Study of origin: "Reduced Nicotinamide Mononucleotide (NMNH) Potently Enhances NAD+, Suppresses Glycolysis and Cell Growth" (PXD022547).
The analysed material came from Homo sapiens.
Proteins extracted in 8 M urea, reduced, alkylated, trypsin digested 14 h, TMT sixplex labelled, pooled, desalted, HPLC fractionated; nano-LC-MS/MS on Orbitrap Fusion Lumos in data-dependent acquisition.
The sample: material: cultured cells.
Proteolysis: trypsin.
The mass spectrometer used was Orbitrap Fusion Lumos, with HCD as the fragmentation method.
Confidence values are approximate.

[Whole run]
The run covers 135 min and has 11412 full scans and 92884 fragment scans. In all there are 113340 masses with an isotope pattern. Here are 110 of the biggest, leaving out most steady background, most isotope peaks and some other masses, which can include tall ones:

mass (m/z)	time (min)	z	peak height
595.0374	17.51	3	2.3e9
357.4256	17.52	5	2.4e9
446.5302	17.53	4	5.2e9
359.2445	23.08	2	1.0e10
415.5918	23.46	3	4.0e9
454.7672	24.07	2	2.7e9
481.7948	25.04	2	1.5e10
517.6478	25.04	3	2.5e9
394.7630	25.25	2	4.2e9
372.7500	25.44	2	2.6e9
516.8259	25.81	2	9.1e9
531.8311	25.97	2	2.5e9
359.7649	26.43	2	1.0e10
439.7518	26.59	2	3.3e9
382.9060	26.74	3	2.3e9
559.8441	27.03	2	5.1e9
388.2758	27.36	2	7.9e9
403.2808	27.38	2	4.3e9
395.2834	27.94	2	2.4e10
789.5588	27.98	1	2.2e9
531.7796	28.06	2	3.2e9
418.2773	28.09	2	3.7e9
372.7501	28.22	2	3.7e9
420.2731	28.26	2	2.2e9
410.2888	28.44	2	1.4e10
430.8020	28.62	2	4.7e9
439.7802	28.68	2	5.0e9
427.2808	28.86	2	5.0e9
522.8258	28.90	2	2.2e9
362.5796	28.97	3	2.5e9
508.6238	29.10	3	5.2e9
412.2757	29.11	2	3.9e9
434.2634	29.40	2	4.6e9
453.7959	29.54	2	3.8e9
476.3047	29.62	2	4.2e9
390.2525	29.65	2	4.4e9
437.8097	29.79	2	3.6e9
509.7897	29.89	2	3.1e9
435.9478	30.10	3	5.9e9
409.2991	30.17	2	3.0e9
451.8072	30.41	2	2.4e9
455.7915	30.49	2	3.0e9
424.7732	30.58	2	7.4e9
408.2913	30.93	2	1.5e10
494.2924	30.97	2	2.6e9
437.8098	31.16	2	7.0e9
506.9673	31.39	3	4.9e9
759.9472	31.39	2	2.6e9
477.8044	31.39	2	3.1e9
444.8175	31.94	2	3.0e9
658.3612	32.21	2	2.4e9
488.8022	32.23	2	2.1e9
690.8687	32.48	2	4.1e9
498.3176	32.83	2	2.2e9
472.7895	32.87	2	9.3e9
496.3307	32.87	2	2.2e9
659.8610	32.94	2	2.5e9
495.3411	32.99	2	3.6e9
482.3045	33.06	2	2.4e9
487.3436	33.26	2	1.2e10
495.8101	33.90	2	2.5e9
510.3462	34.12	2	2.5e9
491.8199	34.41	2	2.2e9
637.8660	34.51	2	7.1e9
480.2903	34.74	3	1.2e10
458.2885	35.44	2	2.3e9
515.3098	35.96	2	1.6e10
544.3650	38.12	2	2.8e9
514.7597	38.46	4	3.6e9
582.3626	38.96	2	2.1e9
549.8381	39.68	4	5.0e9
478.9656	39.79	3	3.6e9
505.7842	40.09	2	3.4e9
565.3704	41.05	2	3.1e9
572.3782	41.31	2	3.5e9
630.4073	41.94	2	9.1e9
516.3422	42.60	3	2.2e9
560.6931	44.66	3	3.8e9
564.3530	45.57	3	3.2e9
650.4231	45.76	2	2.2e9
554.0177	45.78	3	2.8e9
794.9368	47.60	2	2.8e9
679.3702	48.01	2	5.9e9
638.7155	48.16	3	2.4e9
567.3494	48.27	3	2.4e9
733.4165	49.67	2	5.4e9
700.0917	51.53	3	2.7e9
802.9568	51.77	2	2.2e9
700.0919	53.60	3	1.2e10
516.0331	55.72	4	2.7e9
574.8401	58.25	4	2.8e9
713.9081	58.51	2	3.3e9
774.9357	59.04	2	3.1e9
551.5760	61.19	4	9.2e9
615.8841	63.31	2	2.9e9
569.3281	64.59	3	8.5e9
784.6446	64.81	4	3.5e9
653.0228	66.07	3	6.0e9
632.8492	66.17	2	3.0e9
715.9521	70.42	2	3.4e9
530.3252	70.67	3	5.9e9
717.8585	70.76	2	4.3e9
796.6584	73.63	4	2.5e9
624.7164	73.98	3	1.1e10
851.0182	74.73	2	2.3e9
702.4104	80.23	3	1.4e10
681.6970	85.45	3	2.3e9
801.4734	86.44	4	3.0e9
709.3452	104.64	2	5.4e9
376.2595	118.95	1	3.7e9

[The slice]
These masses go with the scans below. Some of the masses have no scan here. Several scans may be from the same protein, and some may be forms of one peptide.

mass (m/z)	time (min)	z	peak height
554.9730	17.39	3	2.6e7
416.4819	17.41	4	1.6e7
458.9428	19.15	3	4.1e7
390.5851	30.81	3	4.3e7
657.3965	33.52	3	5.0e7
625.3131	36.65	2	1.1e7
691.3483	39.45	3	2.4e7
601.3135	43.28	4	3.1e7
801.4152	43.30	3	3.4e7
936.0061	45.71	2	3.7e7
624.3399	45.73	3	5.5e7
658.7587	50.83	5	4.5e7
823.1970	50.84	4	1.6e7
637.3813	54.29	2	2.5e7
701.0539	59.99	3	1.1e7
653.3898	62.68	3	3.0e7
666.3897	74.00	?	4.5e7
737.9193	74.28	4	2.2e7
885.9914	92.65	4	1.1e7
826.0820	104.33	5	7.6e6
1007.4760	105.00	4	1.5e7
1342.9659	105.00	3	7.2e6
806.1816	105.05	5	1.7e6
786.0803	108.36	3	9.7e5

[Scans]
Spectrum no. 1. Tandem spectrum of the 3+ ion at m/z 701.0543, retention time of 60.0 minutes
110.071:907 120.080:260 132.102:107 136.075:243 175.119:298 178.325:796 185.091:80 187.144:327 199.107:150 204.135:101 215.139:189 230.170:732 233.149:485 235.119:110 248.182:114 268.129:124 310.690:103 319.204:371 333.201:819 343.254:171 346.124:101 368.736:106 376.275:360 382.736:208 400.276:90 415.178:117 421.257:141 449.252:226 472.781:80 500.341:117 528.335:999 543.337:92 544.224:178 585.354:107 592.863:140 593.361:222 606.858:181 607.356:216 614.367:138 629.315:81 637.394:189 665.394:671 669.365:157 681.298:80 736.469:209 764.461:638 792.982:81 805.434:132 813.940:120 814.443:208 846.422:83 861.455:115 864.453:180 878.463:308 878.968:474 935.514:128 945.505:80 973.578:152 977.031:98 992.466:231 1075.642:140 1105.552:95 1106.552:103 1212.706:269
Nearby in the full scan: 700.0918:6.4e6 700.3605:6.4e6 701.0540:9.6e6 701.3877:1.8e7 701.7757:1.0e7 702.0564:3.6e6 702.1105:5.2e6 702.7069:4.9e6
Proposed sequence: [+229.1629]-LGQHVPTLHPTSEELTI, probability 0.99
From: Small COPII coat GTPase SAR1A (SAR1A, Q9NR31) (or a close relative)
Labelled peaks: 528.335 (b3) | 110.071 (imm(H)) | 333.201 (b4^2) | 230.170 (tag ion) | 665.394 (b4) | 764.461 (b5) | 233.149 (y2) | 878.968 (b14^2 iso1) | 878.463 (b14^2) | 1212.706 (b9) | 449.252 (internal PTLH) | 607.356 (b9^2 iso1) | 736.469 (a5) | 814.443 (b13^2 iso1) | 382.736 (b5^2) | 215.139 (y2-H2O) | 637.394 (a4) | 606.858 (b9^2) | 544.224 (internal PTSEE) | 343.254 (b1) | 199.107 (internal PT) | 1075.642 (b8) | 805.434 (b13-NH3^2) | 813.940 (b13^2) | 500.341 (a3) | 235.119 (internal HP) | 132.102 (y1) | 346.124 (internal SEE) | 400.276 (b2) | 472.781 (b7-H2O^2)

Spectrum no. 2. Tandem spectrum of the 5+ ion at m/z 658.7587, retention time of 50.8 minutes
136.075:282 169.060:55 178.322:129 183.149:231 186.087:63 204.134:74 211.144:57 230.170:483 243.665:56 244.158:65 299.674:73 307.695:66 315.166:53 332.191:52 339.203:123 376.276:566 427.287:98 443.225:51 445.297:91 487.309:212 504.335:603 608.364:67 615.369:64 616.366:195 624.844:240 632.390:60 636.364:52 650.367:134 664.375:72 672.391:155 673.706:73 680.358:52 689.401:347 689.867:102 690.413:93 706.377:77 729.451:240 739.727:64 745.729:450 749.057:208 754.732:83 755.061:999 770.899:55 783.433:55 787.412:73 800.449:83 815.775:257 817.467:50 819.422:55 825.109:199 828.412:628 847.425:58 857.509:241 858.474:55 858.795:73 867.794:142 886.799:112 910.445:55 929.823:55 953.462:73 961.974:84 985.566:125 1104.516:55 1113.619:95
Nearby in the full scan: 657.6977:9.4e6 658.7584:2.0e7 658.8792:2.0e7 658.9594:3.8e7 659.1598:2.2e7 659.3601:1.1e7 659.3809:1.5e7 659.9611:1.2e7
Proposed sequence: EDYK[+229.1629]VRIDEYDYSK[+229.1629]PIQGQQK[+229.1629], probability 0.99
From: Succinate dehydrogenase [ubiquinone] flavoprotein subunit, mitochondrial (SDHA, P31040)
Labelled peaks: 755.061 (b14^3) | 828.412 (b11^2) | 504.335 (y2) | 376.276 (y1) | 230.170 (tag ion) | 136.075 (imm(Y)) | 624.844 (b8^2) | 183.149 (internal PI-CO) | 487.309 (y2-NH3) | 825.109 (b16^3) | 672.391 (y4-NH3) | 867.794 (b17^3) | 339.203 (internal PIQ) | 886.799 (b18^3) | 427.287 (internal SK[+229.1629]-H2O) | 445.297 (internal SK[+229.1629]) | 800.449 (y5-NH3) | 787.412 (b15^3) | 953.462 (b13^2) | 608.364 (internal YSK[+229.1629]) | 244.158 (y2-NH3^2) | 615.369 (y3-NH3) | 186.087 (internal QG) | 632.390 (y3) | 211.144 (internal PI) | 770.899 (b10^2) | 680.358 (b9-H2O^2) | 817.467 (y5)

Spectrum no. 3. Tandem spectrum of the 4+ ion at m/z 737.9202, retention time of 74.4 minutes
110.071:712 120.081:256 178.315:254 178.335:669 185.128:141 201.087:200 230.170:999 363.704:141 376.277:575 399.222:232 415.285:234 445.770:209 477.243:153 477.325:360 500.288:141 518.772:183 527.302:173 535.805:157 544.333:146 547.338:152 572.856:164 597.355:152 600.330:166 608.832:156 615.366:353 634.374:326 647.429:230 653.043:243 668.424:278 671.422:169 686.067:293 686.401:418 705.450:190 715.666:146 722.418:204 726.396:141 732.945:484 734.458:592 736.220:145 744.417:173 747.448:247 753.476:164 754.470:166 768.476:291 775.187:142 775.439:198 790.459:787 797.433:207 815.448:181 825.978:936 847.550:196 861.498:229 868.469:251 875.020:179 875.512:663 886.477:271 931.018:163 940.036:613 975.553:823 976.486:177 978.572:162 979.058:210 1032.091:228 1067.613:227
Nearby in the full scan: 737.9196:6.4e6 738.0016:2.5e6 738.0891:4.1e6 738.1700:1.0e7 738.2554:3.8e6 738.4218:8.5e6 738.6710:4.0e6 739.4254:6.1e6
Proposed sequence: EAGK[+229.1629]EAALAEVADEK[+229.1629]MLSGLTK[+229.1629], probability 0.99
From: Condensin complex subunit 2 (NCAPH, Q15003)
Labelled peaks: 230.170 (tag ion) | 825.978 (y11^2) | 975.553 (y14^2) | 790.459 (y10^2) | 875.512 (y12^2) | 940.036 (y13^2) | 734.458 (y5) | 376.277 (y1) | 732.945 (y9^2) | 477.325 (y2) | 615.366 (b4) | 668.424 (y8^2) | 886.477 (b7) | 868.469 (b7-H2O) | 415.285 (internal GK[+229.1629]) | 399.222 (b6-H2O^2) | 647.429 (y4) | 1032.091 (y15^2) | 1067.613 (y16^2) | 797.433 (b6-H2O) | 201.087 (b2) | 847.550 (y6) | 815.448 (b6) | 527.302 (y10^3) | 744.417 (b5) | 600.330 (b10^2) | 931.018 (y13-H2O^2) | 978.572 (y7) | 535.805 (b9^2) | 597.355 (b4-H2O) | 185.128 (internal AL) | 726.396 (b5-H2O) | 363.704 (b5-H2O^2) | 500.288 (b8^2)

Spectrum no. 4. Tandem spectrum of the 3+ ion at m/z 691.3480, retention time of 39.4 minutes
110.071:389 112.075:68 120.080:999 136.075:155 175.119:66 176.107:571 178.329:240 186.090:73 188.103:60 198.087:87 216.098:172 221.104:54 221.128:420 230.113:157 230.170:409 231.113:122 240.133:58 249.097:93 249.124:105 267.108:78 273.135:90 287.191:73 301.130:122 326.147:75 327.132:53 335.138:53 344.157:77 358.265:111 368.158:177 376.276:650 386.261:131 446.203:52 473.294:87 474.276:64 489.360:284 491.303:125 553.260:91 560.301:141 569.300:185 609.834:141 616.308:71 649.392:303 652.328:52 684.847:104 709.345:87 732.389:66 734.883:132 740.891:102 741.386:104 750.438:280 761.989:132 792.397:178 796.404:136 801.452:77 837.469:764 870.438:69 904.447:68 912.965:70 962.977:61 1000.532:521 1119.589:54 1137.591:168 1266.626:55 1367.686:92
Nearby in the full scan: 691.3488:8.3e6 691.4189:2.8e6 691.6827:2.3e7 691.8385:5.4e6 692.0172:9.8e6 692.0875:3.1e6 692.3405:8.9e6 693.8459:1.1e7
Proposed sequence: FTNTQITEHYSTC[+57.0215]IK[+229.1629], probability 0.99
From: Condensin complex subunit 2 (NCAPH, Q15003)
Labelled peaks: 120.080 (imm(F)) | 837.469 (y5) | 376.276 (y1) | 1000.532 (y6) | 221.128 (a2) | 230.170 (tag ion) | 110.071 (imm(H)) | 649.392 (y3) | 489.360 (y2) | 750.438 (y4) | 569.300 (y7^2) | 368.158 (internal TEH) | 216.098 (internal TN) | 1137.591 (y7) | 230.113 (internal TQ) | 136.075 (imm(Y)) | 560.301 (y7-H2O^2) | 796.404 (y11-NH3^2) | 301.130 (internal HY) | 231.113 (b2-H2O) | 358.265 (y1-H2O) | 249.124 (b2) | 741.386 (y10^2 iso1) | 740.891 (y10^2) | 249.097 (internal EH-H2O) | 1367.686 (y9) | 273.135 (internal HY-CO) | 198.087 (internal TN-H2O) | 267.108 (internal EH) | 344.157 (internal NTQ) | 326.147 (internal NTQ-H2O) | 962.977 (y14^2) | 188.103 (internal TN-CO) | 1266.626 (y8) | 1119.589 (y7-H2O) | 446.203 (b4-H2O)

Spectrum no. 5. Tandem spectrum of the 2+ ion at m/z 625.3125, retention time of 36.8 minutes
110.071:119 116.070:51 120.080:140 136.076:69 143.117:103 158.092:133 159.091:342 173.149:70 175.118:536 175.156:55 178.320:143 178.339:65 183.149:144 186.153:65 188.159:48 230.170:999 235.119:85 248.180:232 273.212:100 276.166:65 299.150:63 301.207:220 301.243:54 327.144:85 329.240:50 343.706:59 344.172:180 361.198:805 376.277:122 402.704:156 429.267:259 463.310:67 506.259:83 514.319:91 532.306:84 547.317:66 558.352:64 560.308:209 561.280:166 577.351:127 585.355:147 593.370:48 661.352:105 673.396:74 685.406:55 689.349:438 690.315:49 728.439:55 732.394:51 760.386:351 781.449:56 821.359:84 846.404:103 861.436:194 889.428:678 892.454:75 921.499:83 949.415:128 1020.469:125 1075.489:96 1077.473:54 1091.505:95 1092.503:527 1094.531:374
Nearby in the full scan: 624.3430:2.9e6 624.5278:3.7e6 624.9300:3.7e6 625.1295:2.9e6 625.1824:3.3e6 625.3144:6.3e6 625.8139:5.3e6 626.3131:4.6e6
Proposed sequence: [+229.1629]-AQMEAEWR, probability 0.99
From: UPF0488 protein C8orf33 (C8orf33, Q9H7E9)
Labelled peaks: 230.170 (tag ion) | 361.198 (y2) | 889.428 (b6) | 175.118 (y1) | 689.349 (b4) | 760.386 (b5) | 159.091 (imm(W)) | 429.267 (b2) | 301.207 (b1) | 560.308 (b3) | 861.436 (a6) | 344.172 (y2-NH3) | 561.280 (y4) | 158.092 (y1-NH3) | 949.415 (y7) | 661.352 (a4) | 273.212 (a1) | 821.359 (y6) | 532.306 (a3) | 732.394 (a5) | 690.315 (y5)

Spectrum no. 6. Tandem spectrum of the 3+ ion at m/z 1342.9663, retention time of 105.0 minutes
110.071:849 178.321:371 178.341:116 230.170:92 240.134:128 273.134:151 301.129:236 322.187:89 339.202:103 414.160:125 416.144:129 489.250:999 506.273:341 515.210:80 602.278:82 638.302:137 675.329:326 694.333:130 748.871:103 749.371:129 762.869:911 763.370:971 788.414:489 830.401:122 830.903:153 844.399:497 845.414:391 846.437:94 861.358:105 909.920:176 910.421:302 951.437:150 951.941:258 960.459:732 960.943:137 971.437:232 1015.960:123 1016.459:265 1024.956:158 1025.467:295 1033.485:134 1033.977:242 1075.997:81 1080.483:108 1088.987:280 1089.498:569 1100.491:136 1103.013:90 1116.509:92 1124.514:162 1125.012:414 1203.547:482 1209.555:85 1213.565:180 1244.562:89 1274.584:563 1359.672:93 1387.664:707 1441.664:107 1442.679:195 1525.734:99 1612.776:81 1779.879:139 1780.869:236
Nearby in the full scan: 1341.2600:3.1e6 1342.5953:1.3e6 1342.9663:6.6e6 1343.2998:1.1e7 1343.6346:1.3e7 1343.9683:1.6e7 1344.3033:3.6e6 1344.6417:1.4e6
Proposed sequence: [+229.1629]-GSDWLGDQDAIHYMTEQAPAAVVELENYGMPFSR, probability 0.99
From: Succinate dehydrogenase [ubiquinone] flavoprotein subunit, mitochondrial (SDHA, P31040)
Labelled peaks: 489.250 (b3) | 763.370 (b12^2 iso1) | 762.869 (b12^2) | 110.071 (imm(H)) | 960.459 (b7) | 1387.664 (b11) | 1274.584 (b10) | 844.399 (b13^2) | 788.414 (b5) | 1203.547 (b9) | 1125.012 (b18^2 iso1) | 506.273 (y4) | 675.329 (b4) | 910.421 (b14^2 iso1) | 1025.467 (b16^2 iso1) | 1088.987 (b17^2) | 1016.459 (b16-NH3^2) | 951.941 (b15-NH3^2) | 301.129 (internal HY) | 1780.869 (y16 iso1) | 971.437 (y8) | 1213.565 (y10) | 909.920 (b14^2) | 1124.514 (b18^2) | 1024.956 (b16^2) | 273.134 (internal HY-CO) | 951.437 (b15-H2O^2) | 1779.879 (y16) | 1100.491 (y9) | 694.333 (y6) | 416.144 (internal GDQD) | 240.134 (internal APA) | 1015.960 (b16-H2O^2) | 1080.483 (b17-NH3^2) | 1441.664 (y12) | 339.202 (internal PAAV) | 1359.672 (a11) | 230.170 (tag ion) | 322.187 (internal AIH)

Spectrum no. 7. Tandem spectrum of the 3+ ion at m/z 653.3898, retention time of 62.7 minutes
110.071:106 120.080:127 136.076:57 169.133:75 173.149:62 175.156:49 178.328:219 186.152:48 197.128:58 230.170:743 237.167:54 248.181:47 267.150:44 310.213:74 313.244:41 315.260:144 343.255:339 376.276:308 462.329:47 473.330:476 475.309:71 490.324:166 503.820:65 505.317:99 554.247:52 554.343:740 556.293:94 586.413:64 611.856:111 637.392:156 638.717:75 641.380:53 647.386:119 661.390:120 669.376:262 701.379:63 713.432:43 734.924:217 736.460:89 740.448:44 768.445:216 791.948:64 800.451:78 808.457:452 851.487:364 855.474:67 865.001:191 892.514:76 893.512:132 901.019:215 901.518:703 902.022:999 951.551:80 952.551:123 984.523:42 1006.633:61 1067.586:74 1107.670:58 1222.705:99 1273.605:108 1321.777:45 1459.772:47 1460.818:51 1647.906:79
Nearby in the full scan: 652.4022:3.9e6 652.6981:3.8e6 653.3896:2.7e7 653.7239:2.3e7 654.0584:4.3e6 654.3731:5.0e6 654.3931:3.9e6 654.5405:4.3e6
Proposed sequence: [+229.1629]-LFFVDTGSK[+229.1629]EK[+229.1629], probability 0.99
From: Ribosome biogenesis protein NOP53 (NOP53, Q9NZM5)
Labelled peaks: 230.170 (tag ion) | 554.343 (y6^2) | 808.457 (y10^2) | 851.487 (b5) | 343.255 (b1) | 376.276 (y1) | 734.924 (y9^2) | 490.324 (b2) | 637.392 (b3) | 315.260 (a1) | 120.080 (imm(F)) | 661.390 (y8^2) | 647.386 (precursor-H2O^3) | 611.856 (y7^2) | 505.317 (y2) | 1222.705 (y7) | 736.460 (b4) | 475.309 (y4^2) | 503.820 (y5^2) | 791.948 (b10^2) | 1006.633 (y5) | 1107.670 (y6) | 462.329 (a2) | 1321.777 (y8)

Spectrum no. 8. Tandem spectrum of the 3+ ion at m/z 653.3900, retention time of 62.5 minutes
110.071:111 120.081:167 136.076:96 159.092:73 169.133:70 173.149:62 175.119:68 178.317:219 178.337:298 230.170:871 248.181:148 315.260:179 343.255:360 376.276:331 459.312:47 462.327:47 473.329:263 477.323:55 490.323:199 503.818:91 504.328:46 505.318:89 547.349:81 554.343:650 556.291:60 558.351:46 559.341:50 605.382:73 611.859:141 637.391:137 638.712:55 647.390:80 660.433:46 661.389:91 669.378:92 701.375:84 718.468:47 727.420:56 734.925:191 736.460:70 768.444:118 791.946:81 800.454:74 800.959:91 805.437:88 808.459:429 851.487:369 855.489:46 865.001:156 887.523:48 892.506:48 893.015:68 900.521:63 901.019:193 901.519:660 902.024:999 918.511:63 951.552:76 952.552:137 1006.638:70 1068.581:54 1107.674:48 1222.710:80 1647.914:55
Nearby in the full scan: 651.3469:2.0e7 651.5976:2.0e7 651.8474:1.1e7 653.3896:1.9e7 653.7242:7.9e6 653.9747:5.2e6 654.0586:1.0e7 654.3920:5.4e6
The same precursor as scan 7 and at about the same time. The peaks in common include scan 7's y5^2, y6, y6^2, y7, y7^2, y8^2, y9^2 and y10^2.
Proposed sequence: [+229.1629]-LFFVDTGSK[+229.1629]EK[+229.1629], probability 0.99
From: Ribosome biogenesis protein NOP53 (NOP53, Q9NZM5)
Labelled peaks: 230.170 (tag ion) | 554.343 (y6^2) | 808.459 (y10^2) | 851.487 (b5) | 343.255 (b1) | 376.276 (y1) | 490.323 (b2) | 734.925 (y9^2) | 315.260 (a1) | 120.081 (imm(F)) | 611.859 (y7^2) | 637.391 (b3) | 503.818 (y5^2) | 661.389 (y8^2) | 505.318 (y2) | 791.946 (b10^2) | 1222.710 (y7) | 647.390 (precursor-H2O^3) | 736.460 (b4) | 1006.638 (y5) | 727.420 (b9^2) | 1107.674 (y6) | 462.327 (a2)

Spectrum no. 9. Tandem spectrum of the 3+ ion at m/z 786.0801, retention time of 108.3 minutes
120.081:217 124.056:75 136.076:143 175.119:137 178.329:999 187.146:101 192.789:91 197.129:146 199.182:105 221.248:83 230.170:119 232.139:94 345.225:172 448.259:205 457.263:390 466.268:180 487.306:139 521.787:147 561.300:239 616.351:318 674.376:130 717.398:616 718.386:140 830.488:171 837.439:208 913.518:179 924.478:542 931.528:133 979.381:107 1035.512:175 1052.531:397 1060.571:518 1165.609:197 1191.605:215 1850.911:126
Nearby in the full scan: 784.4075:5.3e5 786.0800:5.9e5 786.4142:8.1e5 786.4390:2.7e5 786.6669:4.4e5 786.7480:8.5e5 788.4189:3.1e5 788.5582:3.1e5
Proposed sequence: [+229.1629]-ASVETLTEMLQSYISEIGR, probability 0.99
From: Transcription initiation factor TFIID subunit 8 (TAF8, Q7Z7C8)
Labelled peaks: 717.398 (b5) | 924.478 (y8) | 1060.571 (b8) | 1052.531 (y9) | 616.351 (b4) | 561.300 (y5) | 1191.605 (b9) | 837.439 (y7) | 1165.609 (y10) | 913.518 (b7-H2O) | 1035.512 (y9-NH3) | 345.225 (y3) | 830.488 (b6) | 136.076 (imm(Y)) | 487.306 (b3) | 175.119 (y1) | 931.528 (b7) | 674.376 (y6) | 230.170 (tag ion) | 232.139 (y2)

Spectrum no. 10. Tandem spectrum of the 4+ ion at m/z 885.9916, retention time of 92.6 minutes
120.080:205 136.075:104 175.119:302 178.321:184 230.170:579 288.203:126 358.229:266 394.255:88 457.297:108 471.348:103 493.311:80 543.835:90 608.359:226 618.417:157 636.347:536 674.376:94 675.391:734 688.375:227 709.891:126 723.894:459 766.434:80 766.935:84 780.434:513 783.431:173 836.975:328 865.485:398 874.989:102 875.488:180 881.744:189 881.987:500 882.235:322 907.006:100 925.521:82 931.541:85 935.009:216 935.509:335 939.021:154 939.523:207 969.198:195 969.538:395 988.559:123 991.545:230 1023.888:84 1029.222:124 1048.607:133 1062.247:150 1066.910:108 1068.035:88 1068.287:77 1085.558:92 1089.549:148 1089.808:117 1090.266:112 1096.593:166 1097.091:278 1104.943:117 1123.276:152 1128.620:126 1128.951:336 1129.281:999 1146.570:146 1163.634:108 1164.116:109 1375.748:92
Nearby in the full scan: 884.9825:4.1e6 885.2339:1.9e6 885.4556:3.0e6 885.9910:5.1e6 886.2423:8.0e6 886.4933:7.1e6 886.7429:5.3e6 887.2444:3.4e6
Proposed sequence: [+229.1629]-QVGNK[+229.1629]TEC[+57.0215]ALLGFVTDLK[+229.1629]QDYQAVR, probability 0.99
From: Plasma membrane calcium-transporting ATPase 4 (ATP2B4, P23634)
Labelled peaks: 675.391 (y9^2) | 230.170 (tag ion) | 636.347 (y5) | 780.434 (b10^2) | 881.987 (precursor-NH3^4 iso1) | 723.894 (b9^2) | 865.485 (b12^2) | 969.538 (b20^3 iso1) | 935.509 (y14^2 iso1) | 836.975 (b11^2) | 882.235 (precursor-NH3^4 iso2) | 175.119 (y1) | 1097.091 (b16^2 iso1) | 358.229 (b1) | 991.545 (y15^2) | 688.375 (b8^2) | 608.359 (b7^2) | 935.009 (y14^2) | 939.523 (b13^2 iso1) | 120.080 (imm(F)) | 969.198 (b20^3) | 881.744 (precursor-NH3^4) | 783.431 (y11^2) | 1096.593 (b16^2) | 939.021 (b13^2) | 988.559 (b14^2) | 1163.634 (y18^2) | 457.297 (b2) | 136.075 (imm(Y)) | 471.348 (internal LK[+229.1629]) | 1375.748 (b8) | 543.835 (b6^2) | 493.311 (b5^2)

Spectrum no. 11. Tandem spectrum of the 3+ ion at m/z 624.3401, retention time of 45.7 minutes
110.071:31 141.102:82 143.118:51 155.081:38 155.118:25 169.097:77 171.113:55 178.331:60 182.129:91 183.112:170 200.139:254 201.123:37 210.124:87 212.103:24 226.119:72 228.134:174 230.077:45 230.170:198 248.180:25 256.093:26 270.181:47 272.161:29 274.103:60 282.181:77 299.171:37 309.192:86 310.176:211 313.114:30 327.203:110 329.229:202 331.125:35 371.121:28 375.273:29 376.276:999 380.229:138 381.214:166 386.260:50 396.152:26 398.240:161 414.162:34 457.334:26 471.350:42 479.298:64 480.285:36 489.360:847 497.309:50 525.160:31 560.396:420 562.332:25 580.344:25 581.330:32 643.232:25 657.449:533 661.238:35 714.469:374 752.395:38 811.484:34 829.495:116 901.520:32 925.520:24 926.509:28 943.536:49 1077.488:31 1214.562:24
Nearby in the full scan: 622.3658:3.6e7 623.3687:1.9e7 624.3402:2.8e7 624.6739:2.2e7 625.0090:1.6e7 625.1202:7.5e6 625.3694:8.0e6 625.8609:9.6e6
Proposed sequence: QVVAVTGDGTNDGPALK[+229.1629], probability 0.99
From: Plasma membrane calcium-transporting ATPase 4 (ATP2B4, P23634) (or a close relative)
Labelled peaks: 376.276 (y1) | 489.360 (y2) | 657.449 (y4) | 560.396 (y3) | 714.469 (y5) | 200.139 (a2) | 310.176 (b3-NH3) | 329.229 (y4^2) | 230.170 (tag ion) | 228.134 (b2) | 183.112 (internal VT-H2O) | 381.214 (b4-NH3) | 398.240 (b4) | 380.229 (b4-H2O) | 829.495 (y6) | 327.203 (b3) | 210.124 (b2-H2O) | 309.192 (b3-H2O) | 141.102 (internal PA-CO) | 282.181 (internal PAL) | 169.097 (internal PA) | 226.119 (internal GPA) | 479.298 (b5-H2O) | 274.103 (internal TGD) | 171.113 (internal VA) | 143.118 (internal VA-CO) | 497.309 (b5) | 943.536 (y7) | 270.181 (internal VVA) | 230.077 (internal ND) | 471.350 (y2-H2O) | 752.395 (b8-H2O) | 155.081 (internal GP) | 201.123 (internal VT) | 480.285 (b5-NH3) | 331.125 (internal TND) | 811.484 (y6-H2O) | 581.330 (b6-NH3) | 313.114 (internal TND-H2O) | 272.161 (internal AVT) | 926.509 (y7-NH3) | 256.093 (internal TGD-H2O) | 580.344 (b6-H2O) | 1214.562 (b13)

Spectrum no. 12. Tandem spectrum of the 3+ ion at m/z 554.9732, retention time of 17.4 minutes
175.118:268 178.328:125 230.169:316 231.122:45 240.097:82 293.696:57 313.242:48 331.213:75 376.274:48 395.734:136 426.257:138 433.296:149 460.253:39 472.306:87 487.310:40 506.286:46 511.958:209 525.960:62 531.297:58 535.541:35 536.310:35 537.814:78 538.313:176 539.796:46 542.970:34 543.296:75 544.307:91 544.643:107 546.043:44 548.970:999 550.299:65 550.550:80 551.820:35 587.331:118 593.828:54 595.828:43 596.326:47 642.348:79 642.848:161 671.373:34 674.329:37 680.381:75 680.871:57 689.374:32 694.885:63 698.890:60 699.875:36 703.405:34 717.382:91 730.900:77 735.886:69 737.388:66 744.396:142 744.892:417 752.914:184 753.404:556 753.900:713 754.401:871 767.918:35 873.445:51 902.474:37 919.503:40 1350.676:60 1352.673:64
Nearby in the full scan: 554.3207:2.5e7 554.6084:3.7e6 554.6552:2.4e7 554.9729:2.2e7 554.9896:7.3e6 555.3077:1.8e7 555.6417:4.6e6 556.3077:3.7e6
Proposed sequence: [+229.1629]-ETAAAAEEK[+229.1629]ER, probability 0.99
From: Homeobox protein Hox-A11 (HOXA11, P31270)
Labelled peaks: 548.970 (precursor-H2O^3) | 744.892 (b10^2) | 230.169 (tag ion) | 175.118 (y1) | 744.396 (b6) | 395.734 (y4^2) | 331.213 (y3^2) | 680.381 (b9^2) | 735.886 (b10-H2O^2) | 531.297 (b3) | 593.828 (y9-NH3^2) | 873.445 (b7) | 919.503 (y5) | 460.253 (b2) | 902.474 (y5-NH3) | 671.373 (b9-H2O^2)

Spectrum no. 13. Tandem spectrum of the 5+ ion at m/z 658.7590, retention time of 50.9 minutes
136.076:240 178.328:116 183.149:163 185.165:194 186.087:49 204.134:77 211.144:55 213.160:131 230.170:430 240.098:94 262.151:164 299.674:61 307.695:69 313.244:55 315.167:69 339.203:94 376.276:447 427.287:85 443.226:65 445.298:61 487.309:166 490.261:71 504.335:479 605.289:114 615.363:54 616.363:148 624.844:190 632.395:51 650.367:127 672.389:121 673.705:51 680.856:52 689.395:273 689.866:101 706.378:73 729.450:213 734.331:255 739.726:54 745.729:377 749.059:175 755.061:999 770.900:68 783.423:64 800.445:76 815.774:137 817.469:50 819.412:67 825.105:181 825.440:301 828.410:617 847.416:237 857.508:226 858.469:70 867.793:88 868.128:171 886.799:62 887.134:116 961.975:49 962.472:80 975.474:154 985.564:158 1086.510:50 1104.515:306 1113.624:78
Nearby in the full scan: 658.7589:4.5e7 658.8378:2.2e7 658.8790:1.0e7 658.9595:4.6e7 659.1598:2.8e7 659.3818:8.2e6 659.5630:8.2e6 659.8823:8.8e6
Same precursor as scan 2 and at about the same time. The peaks in common include that scan's b14^3, b16^3, b17^3, b18^3, y1, y2, y3 and y5.
Proposed sequence: EDYK[+229.1629]VRIDEYDYSK[+229.1629]PIQGQQK[+229.1629], probability 0.90
From: Succinate dehydrogenase [ubiquinone] flavoprotein subunit, mitochondrial (SDHA, P31040)
Labelled peaks: 755.061 (b14^3) | 828.410 (b11^2) | 504.335 (y2) | 376.276 (y1) | 230.170 (tag ion) | 825.440 (b16^3 iso1) | 136.076 (imm(Y)) | 624.844 (b8^2) | 825.105 (b16^3) | 868.128 (b17^3 iso1) | 487.309 (y2-NH3) | 672.389 (y4-NH3) | 887.134 (b18^3 iso1) | 339.203 (internal PIQ) | 867.793 (b17^3) | 800.445 (y5-NH3) | 770.900 (b10^2) | 819.412 (b11-H2O^2) | 886.799 (b18^3) | 615.363 (y3-NH3) | 680.856 (b9-NH3^2) | 632.395 (y3) | 817.469 (y5)

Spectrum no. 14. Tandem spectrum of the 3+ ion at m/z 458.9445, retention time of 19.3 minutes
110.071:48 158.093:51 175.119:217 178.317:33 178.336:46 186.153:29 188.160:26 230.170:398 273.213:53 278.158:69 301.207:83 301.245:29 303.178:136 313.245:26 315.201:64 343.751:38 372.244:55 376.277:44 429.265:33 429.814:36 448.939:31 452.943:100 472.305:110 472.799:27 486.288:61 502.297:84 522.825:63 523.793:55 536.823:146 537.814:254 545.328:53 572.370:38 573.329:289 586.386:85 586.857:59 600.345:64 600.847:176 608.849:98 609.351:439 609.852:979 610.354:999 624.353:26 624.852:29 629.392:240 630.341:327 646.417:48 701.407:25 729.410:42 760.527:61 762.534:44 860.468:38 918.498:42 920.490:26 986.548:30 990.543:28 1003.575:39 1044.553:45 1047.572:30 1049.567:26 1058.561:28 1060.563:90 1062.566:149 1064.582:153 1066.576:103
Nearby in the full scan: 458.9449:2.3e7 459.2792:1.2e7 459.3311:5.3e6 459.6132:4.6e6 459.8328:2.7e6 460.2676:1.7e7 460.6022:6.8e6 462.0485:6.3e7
Proposed sequence: [+229.1629]-AAGGSGVGGK[+229.1629]R, probability 0.99
From: Ribosome biogenesis protein NOP53 (NOP53, Q9NZM5)
Labelled peaks: 230.170 (tag ion) | 630.341 (b6) | 537.814 (y10^2) | 629.392 (y4-NH3) | 175.119 (y1) | 472.305 (internal GGK[+229.1629]) | 452.943 (precursor-H2O^3) | 502.297 (y9^2) | 301.207 (b1) | 315.201 (y4-NH3^2) | 486.288 (b4) | 372.244 (b2) | 273.213 (a1) | 158.093 (y1-NH3) | 646.417 (y4) | 729.410 (b7) | 1003.575 (y9) | 572.370 (y3-NH3) | 429.265 (b3) | 986.548 (y9-NH3)

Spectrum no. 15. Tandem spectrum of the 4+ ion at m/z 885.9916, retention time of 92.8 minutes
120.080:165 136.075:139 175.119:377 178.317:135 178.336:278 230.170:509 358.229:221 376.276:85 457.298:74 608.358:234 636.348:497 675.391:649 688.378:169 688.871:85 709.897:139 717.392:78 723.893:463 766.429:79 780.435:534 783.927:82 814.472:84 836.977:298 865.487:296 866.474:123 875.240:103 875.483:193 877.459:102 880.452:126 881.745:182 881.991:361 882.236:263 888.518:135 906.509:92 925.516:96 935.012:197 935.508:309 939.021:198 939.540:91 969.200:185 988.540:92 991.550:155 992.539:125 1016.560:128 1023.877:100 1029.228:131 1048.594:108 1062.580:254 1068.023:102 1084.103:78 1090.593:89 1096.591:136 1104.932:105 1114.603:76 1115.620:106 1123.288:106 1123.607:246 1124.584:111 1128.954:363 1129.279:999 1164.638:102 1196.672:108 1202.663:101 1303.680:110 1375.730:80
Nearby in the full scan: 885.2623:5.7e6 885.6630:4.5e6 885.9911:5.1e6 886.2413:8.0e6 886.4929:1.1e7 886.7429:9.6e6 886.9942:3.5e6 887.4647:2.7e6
The same precursor as scan 10 and at about the same time. Recurring here: that scan's b13^2, b16^2, b20^3, y1, y5, y9^2, y14^2 and y15^2.
Proposed sequence: [+229.1629]-QVGNK[+229.1629]TEC[+57.0215]ALLGFVTDLK[+229.1629]QDYQAVR, probability 0.99
From: Plasma membrane calcium-transporting ATPase 4 (ATP2B4, P23634)
Labelled peaks: 675.391 (y9^2) | 780.435 (b10^2) | 230.170 (tag ion) | 636.348 (y5) | 723.893 (b9^2) | 175.119 (y1) | 935.508 (y14^2 iso1) | 836.977 (b11^2) | 865.487 (b12^2) | 608.358 (b7^2) | 358.229 (b1) | 939.021 (b13^2) | 935.012 (y14^2) | 969.200 (b20^3) | 688.378 (b8^2) | 120.080 (imm(F)) | 991.550 (y15^2) | 136.075 (imm(Y)) | 1096.591 (b16^2) | 1375.730 (b8) | 457.298 (b2)

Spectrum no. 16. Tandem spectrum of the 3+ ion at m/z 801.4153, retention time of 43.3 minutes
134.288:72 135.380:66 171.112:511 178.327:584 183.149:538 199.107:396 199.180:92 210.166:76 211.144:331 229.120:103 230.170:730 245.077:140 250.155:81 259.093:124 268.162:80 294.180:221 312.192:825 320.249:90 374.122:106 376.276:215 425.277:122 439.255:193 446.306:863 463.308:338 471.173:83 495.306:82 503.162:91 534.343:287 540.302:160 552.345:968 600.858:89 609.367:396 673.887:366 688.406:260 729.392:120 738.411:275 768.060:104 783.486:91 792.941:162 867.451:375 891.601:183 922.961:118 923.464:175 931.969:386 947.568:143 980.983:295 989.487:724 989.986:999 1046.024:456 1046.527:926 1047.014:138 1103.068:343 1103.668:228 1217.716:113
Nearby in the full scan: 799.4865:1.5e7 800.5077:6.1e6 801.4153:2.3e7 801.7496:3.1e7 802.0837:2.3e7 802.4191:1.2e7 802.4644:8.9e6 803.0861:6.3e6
Proposed sequence: TPLLDEEEEENPDK[+229.1629]ASK[+229.1629], probability 0.99
From: Plasma membrane calcium-transporting ATPase 4 (ATP2B4, P23634)
Labelled peaks: 989.986 (y13^2 iso1) | 552.345 (y6^2) | 1046.527 (y14^2 iso1) | 446.306 (y4^2) | 312.192 (b3) | 230.170 (tag ion) | 989.487 (y13^2) | 183.149 (internal PL-CO) | 171.112 (a2) | 1046.024 (y14^2) | 199.107 (b2) | 609.367 (y7^2) | 931.969 (y12^2) | 867.451 (y11^2) | 673.887 (y8^2) | 463.308 (y2) | 211.144 (internal PL) | 980.983 (y13-NH3^2) | 534.343 (y3) | 738.411 (y9^2) | 294.180 (b3-H2O) | 376.276 (y1) | 439.255 (internal PLLD) | 891.601 (y4) | 923.464 (y12-NH3^2) | 540.302 (b5) | 245.077 (internal DE) | 259.093 (internal EE) | 425.277 (b4) | 922.961 (y12-H2O^2) | 1217.716 (y7) | 374.122 (internal DEE) | 229.120 (internal LD) | 503.162 (internal DEEE) | 600.858 (y7-NH3^2) | 495.306 (y5-NH3^2)

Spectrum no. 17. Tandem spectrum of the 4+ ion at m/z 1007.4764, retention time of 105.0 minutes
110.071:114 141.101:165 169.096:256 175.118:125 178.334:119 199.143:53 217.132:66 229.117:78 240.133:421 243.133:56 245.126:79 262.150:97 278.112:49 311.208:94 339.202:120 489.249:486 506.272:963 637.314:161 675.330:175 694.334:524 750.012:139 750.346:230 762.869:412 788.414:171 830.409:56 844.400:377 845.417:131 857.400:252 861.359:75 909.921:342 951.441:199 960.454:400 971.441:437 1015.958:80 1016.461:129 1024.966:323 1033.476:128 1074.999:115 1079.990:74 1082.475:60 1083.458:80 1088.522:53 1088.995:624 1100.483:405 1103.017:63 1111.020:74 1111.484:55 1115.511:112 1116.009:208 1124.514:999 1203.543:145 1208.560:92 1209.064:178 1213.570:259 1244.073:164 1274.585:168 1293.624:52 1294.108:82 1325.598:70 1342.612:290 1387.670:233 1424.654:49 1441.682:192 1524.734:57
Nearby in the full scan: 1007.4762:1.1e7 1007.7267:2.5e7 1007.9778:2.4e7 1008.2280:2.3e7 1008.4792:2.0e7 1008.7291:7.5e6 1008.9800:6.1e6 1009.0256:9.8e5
The same neutral mass as scan 6, in a different charge state and at about the same time. The peaks in common include that scan's b17^2, b18^2, y4, y6, y8, y9, y10 and y12.
Proposed sequence: [+229.1629]-GSDWLGDQDAIHYMTEQAPAAVVELENYGMPFSR, probability 0.99
From: Succinate dehydrogenase [ubiquinone] flavoprotein subunit, mitochondrial (SDHA, P31040)
Labelled peaks: 1124.514 (b18^2) | 506.272 (y4) | 1088.995 (b17^2) | 694.334 (y6) | 489.249 (b3) | 971.441 (y8) | 240.133 (internal APA) | 762.869 (b12^2) | 1100.483 (y9) | 844.400 (b13^2) | 909.921 (b14^2) | 1024.966 (b16^2) | 1342.612 (y11) | 1213.570 (y10) | 169.096 (internal AP) | 857.400 (y7) | 1387.670 (b11) | 1116.009 (b18-NH3^2) | 951.441 (b15-H2O^2) | 1441.682 (y12) | 1209.064 (b20^2 iso1) | 675.330 (b4) | 788.414 (b5) | 1274.585 (b10) | 141.101 (internal AP-CO) | 1244.073 (b21^2) | 637.314 (y5) | 1203.543 (b9) | 1016.461 (b16-NH3^2) | 175.118 (y1) | 339.202 (internal PAAV) | 110.071 (imm(H)) | 1115.511 (b18-H2O^2) | 262.150 (y2) | 1208.560 (b20^2) | 1015.958 (b16-H2O^2) | 1083.458 (y9-NH3) | 245.126 (y2-NH3) | 229.117 (internal VE) | 1079.990 (b17-H2O^2) | 1082.475 (y9-H2O) | 1524.734 (b12) | 243.133 (internal EL) | 199.143 (internal VV) | 1088.522 (b8) | 278.112 (internal NY) | 1424.654 (y12-NH3)

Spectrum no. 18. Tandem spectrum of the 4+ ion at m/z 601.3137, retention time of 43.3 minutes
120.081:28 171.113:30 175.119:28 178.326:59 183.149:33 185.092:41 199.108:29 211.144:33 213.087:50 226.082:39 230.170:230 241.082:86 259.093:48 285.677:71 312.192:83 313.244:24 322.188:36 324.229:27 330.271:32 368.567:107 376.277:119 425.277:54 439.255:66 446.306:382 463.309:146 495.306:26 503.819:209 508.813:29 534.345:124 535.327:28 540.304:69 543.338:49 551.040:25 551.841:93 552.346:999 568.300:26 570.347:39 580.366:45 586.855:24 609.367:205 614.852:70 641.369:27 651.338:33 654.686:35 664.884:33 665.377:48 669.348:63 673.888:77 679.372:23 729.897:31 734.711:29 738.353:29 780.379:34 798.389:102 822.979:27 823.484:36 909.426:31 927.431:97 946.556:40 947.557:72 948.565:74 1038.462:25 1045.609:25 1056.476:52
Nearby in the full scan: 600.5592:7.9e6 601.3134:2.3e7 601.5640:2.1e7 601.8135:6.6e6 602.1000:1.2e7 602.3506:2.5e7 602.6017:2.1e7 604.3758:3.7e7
Same neutral mass as scan 16, in a different charge state and at about the same time. The peaks in common include that scan's b5, y1, y2, y3, y4^2, y6^2, y7^2 and y8^2.
Proposed sequence: TPLLDEEEEENPDK[+229.1629]ASK[+229.1629], probability 0.99
From: Plasma membrane calcium-transporting ATPase 4 (ATP2B4, P23634)
Labelled peaks: 552.346 (y6^2) | 446.306 (y4^2) | 230.170 (tag ion) | 503.819 (y5^2) | 609.367 (y7^2) | 463.309 (y2) | 534.345 (y3) | 376.277 (y1) | 368.567 (y6^3) | 798.389 (b7) | 927.431 (b8) | 241.082 (internal EE-H2O) | 312.192 (b3) | 673.888 (y8^2) | 540.304 (b5) | 439.255 (internal PLLD) | 669.348 (b6) | 425.277 (b4) | 1056.476 (b9) | 213.087 (internal PD) | 543.338 (y6-H2O^2) | 259.093 (internal EE) | 665.377 (y8-NH3^2) | 185.092 (internal PD-CO) | 570.347 (internal PDK[+229.1629]) | 780.379 (b7-H2O) | 651.338 (b6-H2O) | 183.149 (internal PL-CO) | 664.884 (y8-H2O^2) | 211.144 (internal PL) | 729.897 (y9-NH3^2) | 909.426 (b8-H2O) | 171.113 (a2) | 199.108 (b2) | 324.229 (internal PLL) | 495.306 (y5-NH3^2) | 568.300 (internal PLLDE) | 1038.462 (b9-H2O)

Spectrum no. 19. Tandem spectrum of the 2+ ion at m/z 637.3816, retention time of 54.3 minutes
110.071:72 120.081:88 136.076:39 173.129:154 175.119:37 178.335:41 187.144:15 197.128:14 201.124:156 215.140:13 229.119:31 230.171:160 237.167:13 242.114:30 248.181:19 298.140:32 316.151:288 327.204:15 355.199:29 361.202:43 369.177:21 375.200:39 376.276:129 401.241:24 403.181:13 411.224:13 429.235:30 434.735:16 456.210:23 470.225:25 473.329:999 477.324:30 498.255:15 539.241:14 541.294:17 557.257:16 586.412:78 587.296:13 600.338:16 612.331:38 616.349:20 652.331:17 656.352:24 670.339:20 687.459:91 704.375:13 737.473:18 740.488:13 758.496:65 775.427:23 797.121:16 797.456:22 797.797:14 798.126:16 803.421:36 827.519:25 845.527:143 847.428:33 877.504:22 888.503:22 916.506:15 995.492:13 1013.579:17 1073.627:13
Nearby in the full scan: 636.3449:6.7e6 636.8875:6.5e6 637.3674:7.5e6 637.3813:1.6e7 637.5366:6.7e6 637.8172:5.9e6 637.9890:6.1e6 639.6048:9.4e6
Proposed sequence: SIDISATIPK[+229.1629], probability 0.99
From: Condensin complex subunit 2 (NCAPH, Q15003)
Labelled peaks: 473.329 (y2) | 316.151 (b3) | 230.171 (tag ion) | 201.124 (b2) | 173.129 (a2) | 845.527 (y6) | 376.276 (y1) | 687.459 (y4) | 586.412 (y3) | 758.496 (y5) | 298.140 (b3-H2O) | 229.119 (internal ID) | 429.235 (b4) | 827.519 (y6-H2O) | 401.241 (a4) | 670.339 (b7-H2O) | 498.255 (b5-H2O) | 187.144 (internal TI-CO) | 197.128 (internal TI-H2O) | 587.296 (b6) | 740.488 (y5-H2O) | 1073.627 (y8) | 215.140 (internal TI) | 411.224 (b4-H2O)

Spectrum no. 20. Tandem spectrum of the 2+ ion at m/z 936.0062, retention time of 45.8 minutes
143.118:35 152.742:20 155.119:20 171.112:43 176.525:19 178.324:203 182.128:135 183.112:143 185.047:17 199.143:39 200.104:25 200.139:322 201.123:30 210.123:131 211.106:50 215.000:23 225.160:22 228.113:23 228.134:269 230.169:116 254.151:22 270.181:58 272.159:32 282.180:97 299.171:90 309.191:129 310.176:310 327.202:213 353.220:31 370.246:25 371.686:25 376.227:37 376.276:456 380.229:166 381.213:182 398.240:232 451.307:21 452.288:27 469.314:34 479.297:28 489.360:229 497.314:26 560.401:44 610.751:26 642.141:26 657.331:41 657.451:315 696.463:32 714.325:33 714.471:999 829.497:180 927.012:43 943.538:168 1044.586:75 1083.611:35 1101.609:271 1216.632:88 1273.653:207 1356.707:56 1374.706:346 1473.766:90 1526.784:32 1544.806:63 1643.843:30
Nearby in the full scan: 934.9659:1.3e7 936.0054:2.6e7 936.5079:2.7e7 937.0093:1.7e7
The same neutral mass as scan 11, at another charge and at about the same time. The peaks in common include that scan's b4, y1, y2, y3, y4, y5, y6 and y7.
Proposed sequence: QVVAVTGDGTNDGPALK[+229.1629], probability 0.99
From: Plasma membrane calcium-transporting ATPase 4 (ATP2B4, P23634) (or a close relative)
Labelled peaks: 714.471 (y5) | 376.276 (y1) | 1374.706 (y12) | 200.139 (a2) | 657.451 (y4) | 310.176 (b3-NH3) | 1101.609 (y9) | 228.134 (b2) | 398.240 (b4) | 489.360 (y2) | 327.202 (b3) | 1273.653 (y11) | 381.213 (b4-NH3) | 829.497 (y6) | 943.538 (y7) | 380.229 (b4-H2O) | 183.112 (internal VT-H2O) | 210.123 (b2-H2O) | 309.191 (b3-H2O) | 230.169 (tag ion) | 282.180 (internal PAL) | 1473.766 (y13) | 1216.632 (y10) | 1044.586 (y8) | 1544.806 (y14) | 270.181 (internal VVA) | 1356.707 (y12-H2O) | 211.106 (b2-NH3) | 560.401 (y3) | 171.112 (internal VA) | 199.143 (internal VV) | 143.118 (internal VA-CO) | 272.159 (internal AVT) | 201.123 (internal VT) | 479.297 (b5-H2O) | 370.246 (a4) | 254.151 (internal AVT-H2O)

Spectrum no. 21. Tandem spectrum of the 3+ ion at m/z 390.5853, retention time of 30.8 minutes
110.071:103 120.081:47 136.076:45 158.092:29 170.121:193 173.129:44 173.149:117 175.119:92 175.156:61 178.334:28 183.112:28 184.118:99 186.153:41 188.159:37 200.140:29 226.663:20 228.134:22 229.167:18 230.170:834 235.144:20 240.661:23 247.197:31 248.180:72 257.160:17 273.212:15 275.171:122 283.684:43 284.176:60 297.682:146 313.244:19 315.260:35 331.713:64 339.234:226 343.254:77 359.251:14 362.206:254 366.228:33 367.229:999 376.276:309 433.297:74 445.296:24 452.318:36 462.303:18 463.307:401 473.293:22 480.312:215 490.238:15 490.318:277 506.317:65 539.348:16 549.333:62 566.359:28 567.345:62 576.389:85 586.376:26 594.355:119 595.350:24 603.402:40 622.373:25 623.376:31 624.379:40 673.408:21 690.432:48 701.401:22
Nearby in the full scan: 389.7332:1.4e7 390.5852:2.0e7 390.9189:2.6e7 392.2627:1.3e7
Proposed sequence: [+229.1629]-HISIGGK[+229.1629], probability 0.99
From: Hepatocyte growth factor receptor (MET, P08581)
Labelled peaks: 367.229 (b1) | 230.170 (tag ion) | 376.276 (y1) | 490.318 (y3) | 339.234 (a1) | 480.312 (b2) | 275.171 (b3-H2O^2) | 110.071 (imm(H)) | 184.118 (b1^2) | 433.297 (y2) | 331.713 (b4-H2O^2) | 567.345 (b3) | 549.333 (b3-H2O) | 284.176 (b3^2) | 690.432 (y5) | 603.402 (y4) | 452.318 (a2) | 586.376 (y4-NH3) | 240.661 (b2^2) | 228.134 (internal IGG) | 473.293 (y3-NH3) | 673.408 (y5-NH3) | 462.303 (b2-H2O) | 539.348 (a3) | 359.251 (y1-NH3)

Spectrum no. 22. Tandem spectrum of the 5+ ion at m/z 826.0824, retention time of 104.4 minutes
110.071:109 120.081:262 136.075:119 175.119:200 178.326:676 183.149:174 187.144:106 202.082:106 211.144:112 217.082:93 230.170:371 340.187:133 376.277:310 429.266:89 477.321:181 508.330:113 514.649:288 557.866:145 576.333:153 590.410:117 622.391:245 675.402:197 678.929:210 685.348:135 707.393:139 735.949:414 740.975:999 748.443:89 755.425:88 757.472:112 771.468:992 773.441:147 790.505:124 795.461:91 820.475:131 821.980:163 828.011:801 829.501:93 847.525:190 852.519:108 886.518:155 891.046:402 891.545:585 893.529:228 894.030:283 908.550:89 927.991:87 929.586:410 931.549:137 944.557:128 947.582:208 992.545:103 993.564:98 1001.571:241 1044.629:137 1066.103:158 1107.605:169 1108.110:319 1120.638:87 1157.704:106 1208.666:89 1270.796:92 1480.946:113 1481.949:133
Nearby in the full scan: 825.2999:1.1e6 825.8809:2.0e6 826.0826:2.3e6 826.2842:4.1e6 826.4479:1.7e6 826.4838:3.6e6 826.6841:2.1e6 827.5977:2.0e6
Proposed sequence: [+229.1629]-LVESK[+229.1629]VELNALMTDETISNVPILILGNK[+229.1629]IDR selected as M+1, probability 0.99
From: Small COPII coat GTPase SAR1A (SAR1A, Q9NR31)
Labelled peaks: 740.975 (y11^2) | 771.468 (b10^2) | 828.011 (b11^2) | 891.545 (y14^2 iso1) | 735.949 (b9^2) | 891.046 (y14^2) | 230.170 (tag ion) | 1108.110 (b16-NH3^2) | 894.030 (b12^2 iso1) | 622.391 (b7^2) | 1001.571 (b14^2) | 893.529 (b12^2) | 678.929 (b8^2) | 947.582 (y15^2) | 175.119 (y1) | 847.525 (y13^2) | 183.149 (internal PI-CO) | 1107.605 (b16-H2O^2) | 1066.103 (b15^2) | 557.866 (b6^2) | 1044.629 (y7) | 931.549 (y6) | 1481.949 (y11 iso1) | 790.505 (y12^2) | 508.330 (b5^2) | 1480.946 (y11) | 211.144 (internal PI) | 1157.704 (y8) | 202.082 (internal SN) | 217.082 (internal ES) | 1270.796 (y9)

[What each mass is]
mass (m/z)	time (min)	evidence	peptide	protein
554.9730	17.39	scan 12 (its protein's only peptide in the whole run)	[+229.1629]-ETAAAAEEK[+229.1629]ER	HOXA11 (rests on one peptide)
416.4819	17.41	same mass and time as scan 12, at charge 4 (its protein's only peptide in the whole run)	[+229.1629]-ETAAAAEEK[+229.1629]ER	HOXA11 (rests on one peptide)
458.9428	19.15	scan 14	[+229.1629]-AAGGSGVGGK[+229.1629]R	NOP53
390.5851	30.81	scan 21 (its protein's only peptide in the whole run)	[+229.1629]-HISIGGK[+229.1629]	MET (rests on one peptide)
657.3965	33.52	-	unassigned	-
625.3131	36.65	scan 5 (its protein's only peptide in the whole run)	[+229.1629]-AQMEAEWR	C8orf33 (rests on one peptide)
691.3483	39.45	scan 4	FTNTQITEHYSTC[+57.0215]IK[+229.1629]	NCAPH
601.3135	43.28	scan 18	TPLLDEEEEENPDK[+229.1629]ASK[+229.1629]	ATP2B4
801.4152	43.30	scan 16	TPLLDEEEEENPDK[+229.1629]ASK[+229.1629]	ATP2B4
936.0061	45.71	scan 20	QVVAVTGDGTNDGPALK[+229.1629]	ATP2B4 (or a close relative)
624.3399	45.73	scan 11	QVVAVTGDGTNDGPALK[+229.1629]	ATP2B4 (or a close relative)
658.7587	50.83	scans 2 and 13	EDYK[+229.1629]VRIDEYDYSK[+229.1629]PIQGQQK[+229.1629]	SDHA
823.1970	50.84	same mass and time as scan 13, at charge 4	EDYK[+229.1629]VRIDEYDYSK[+229.1629]PIQGQQK[+229.1629]	SDHA
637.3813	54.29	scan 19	SIDISATIPK[+229.1629]	NCAPH
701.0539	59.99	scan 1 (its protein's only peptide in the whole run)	[+229.1629]-LGQHVPTLHPTSEELTI	SAR1A (or a close relative) (rests on one peptide)
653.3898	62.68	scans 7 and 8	[+229.1629]-LFFVDTGSK[+229.1629]EK[+229.1629]	NOP53
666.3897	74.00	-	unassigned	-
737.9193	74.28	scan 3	EAGK[+229.1629]EAALAEVADEK[+229.1629]MLSGLTK[+229.1629]	NCAPH
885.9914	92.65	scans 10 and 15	[+229.1629]-QVGNK[+229.1629]TEC[+57.0215]ALLGFVTDLK[+229.1629]QDYQAVR	ATP2B4
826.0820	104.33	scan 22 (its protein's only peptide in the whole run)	[+229.1629]-LVESK[+229.1629]VELNALMTDETISNVPILILGNK[+229.1629]IDR selected as M+1	SAR1A (rests on one peptide)
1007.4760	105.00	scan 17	[+229.1629]-GSDWLGDQDAIHYMTEQAPAAVVELENYGMPFSR	SDHA
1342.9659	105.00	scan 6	[+229.1629]-GSDWLGDQDAIHYMTEQAPAAVVELENYGMPFSR	SDHA
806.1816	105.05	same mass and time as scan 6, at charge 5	[+229.1629]-GSDWLGDQDAIHYMTEQAPAAVVELENYGMPFSR	SDHA
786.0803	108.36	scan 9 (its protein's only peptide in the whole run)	[+229.1629]-ASVETLTEMLQSYISEIGR	TAF8 (rests on one peptide)

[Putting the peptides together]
- Scans 1 and 22: 2 peptides of Small COPII coat GTPase SAR1A (SAR1A, Q9NR31). These scans cover residues 50-66 and 108-138 of its 198 residues. 1 of the peptides could also come from a close relative.
- Scans 2, 6, 13 and 17: 2 peptides of Succinate dehydrogenase [ubiquinone] flavoprotein subunit, mitochondrial (SDHA, P31040). These scans cover residues 129-162 and 595-615 of its 664 residues.
- Scans 3, 4 and 19: 3 peptides of Condensin complex subunit 2 (NCAPH, Q15003). These scans cover residues 92-116 and 671-692 of its 741 residues.
- Scans 7, 8 and 14: 2 peptides of Ribosome biogenesis protein NOP53 (NOP53, Q9NZM5). These scans cover residues 2-12 and 86-96 of its 478 residues.
- Scans 10, 11, 15, 16, 18 and 20: 3 peptides of Plasma membrane calcium-transporting ATPase 4 (ATP2B4, P23634). These scans cover residues 530-554, 778-794 and 1181-1197 of its 1241 residues. 1 of the peptides could also come from a close relative.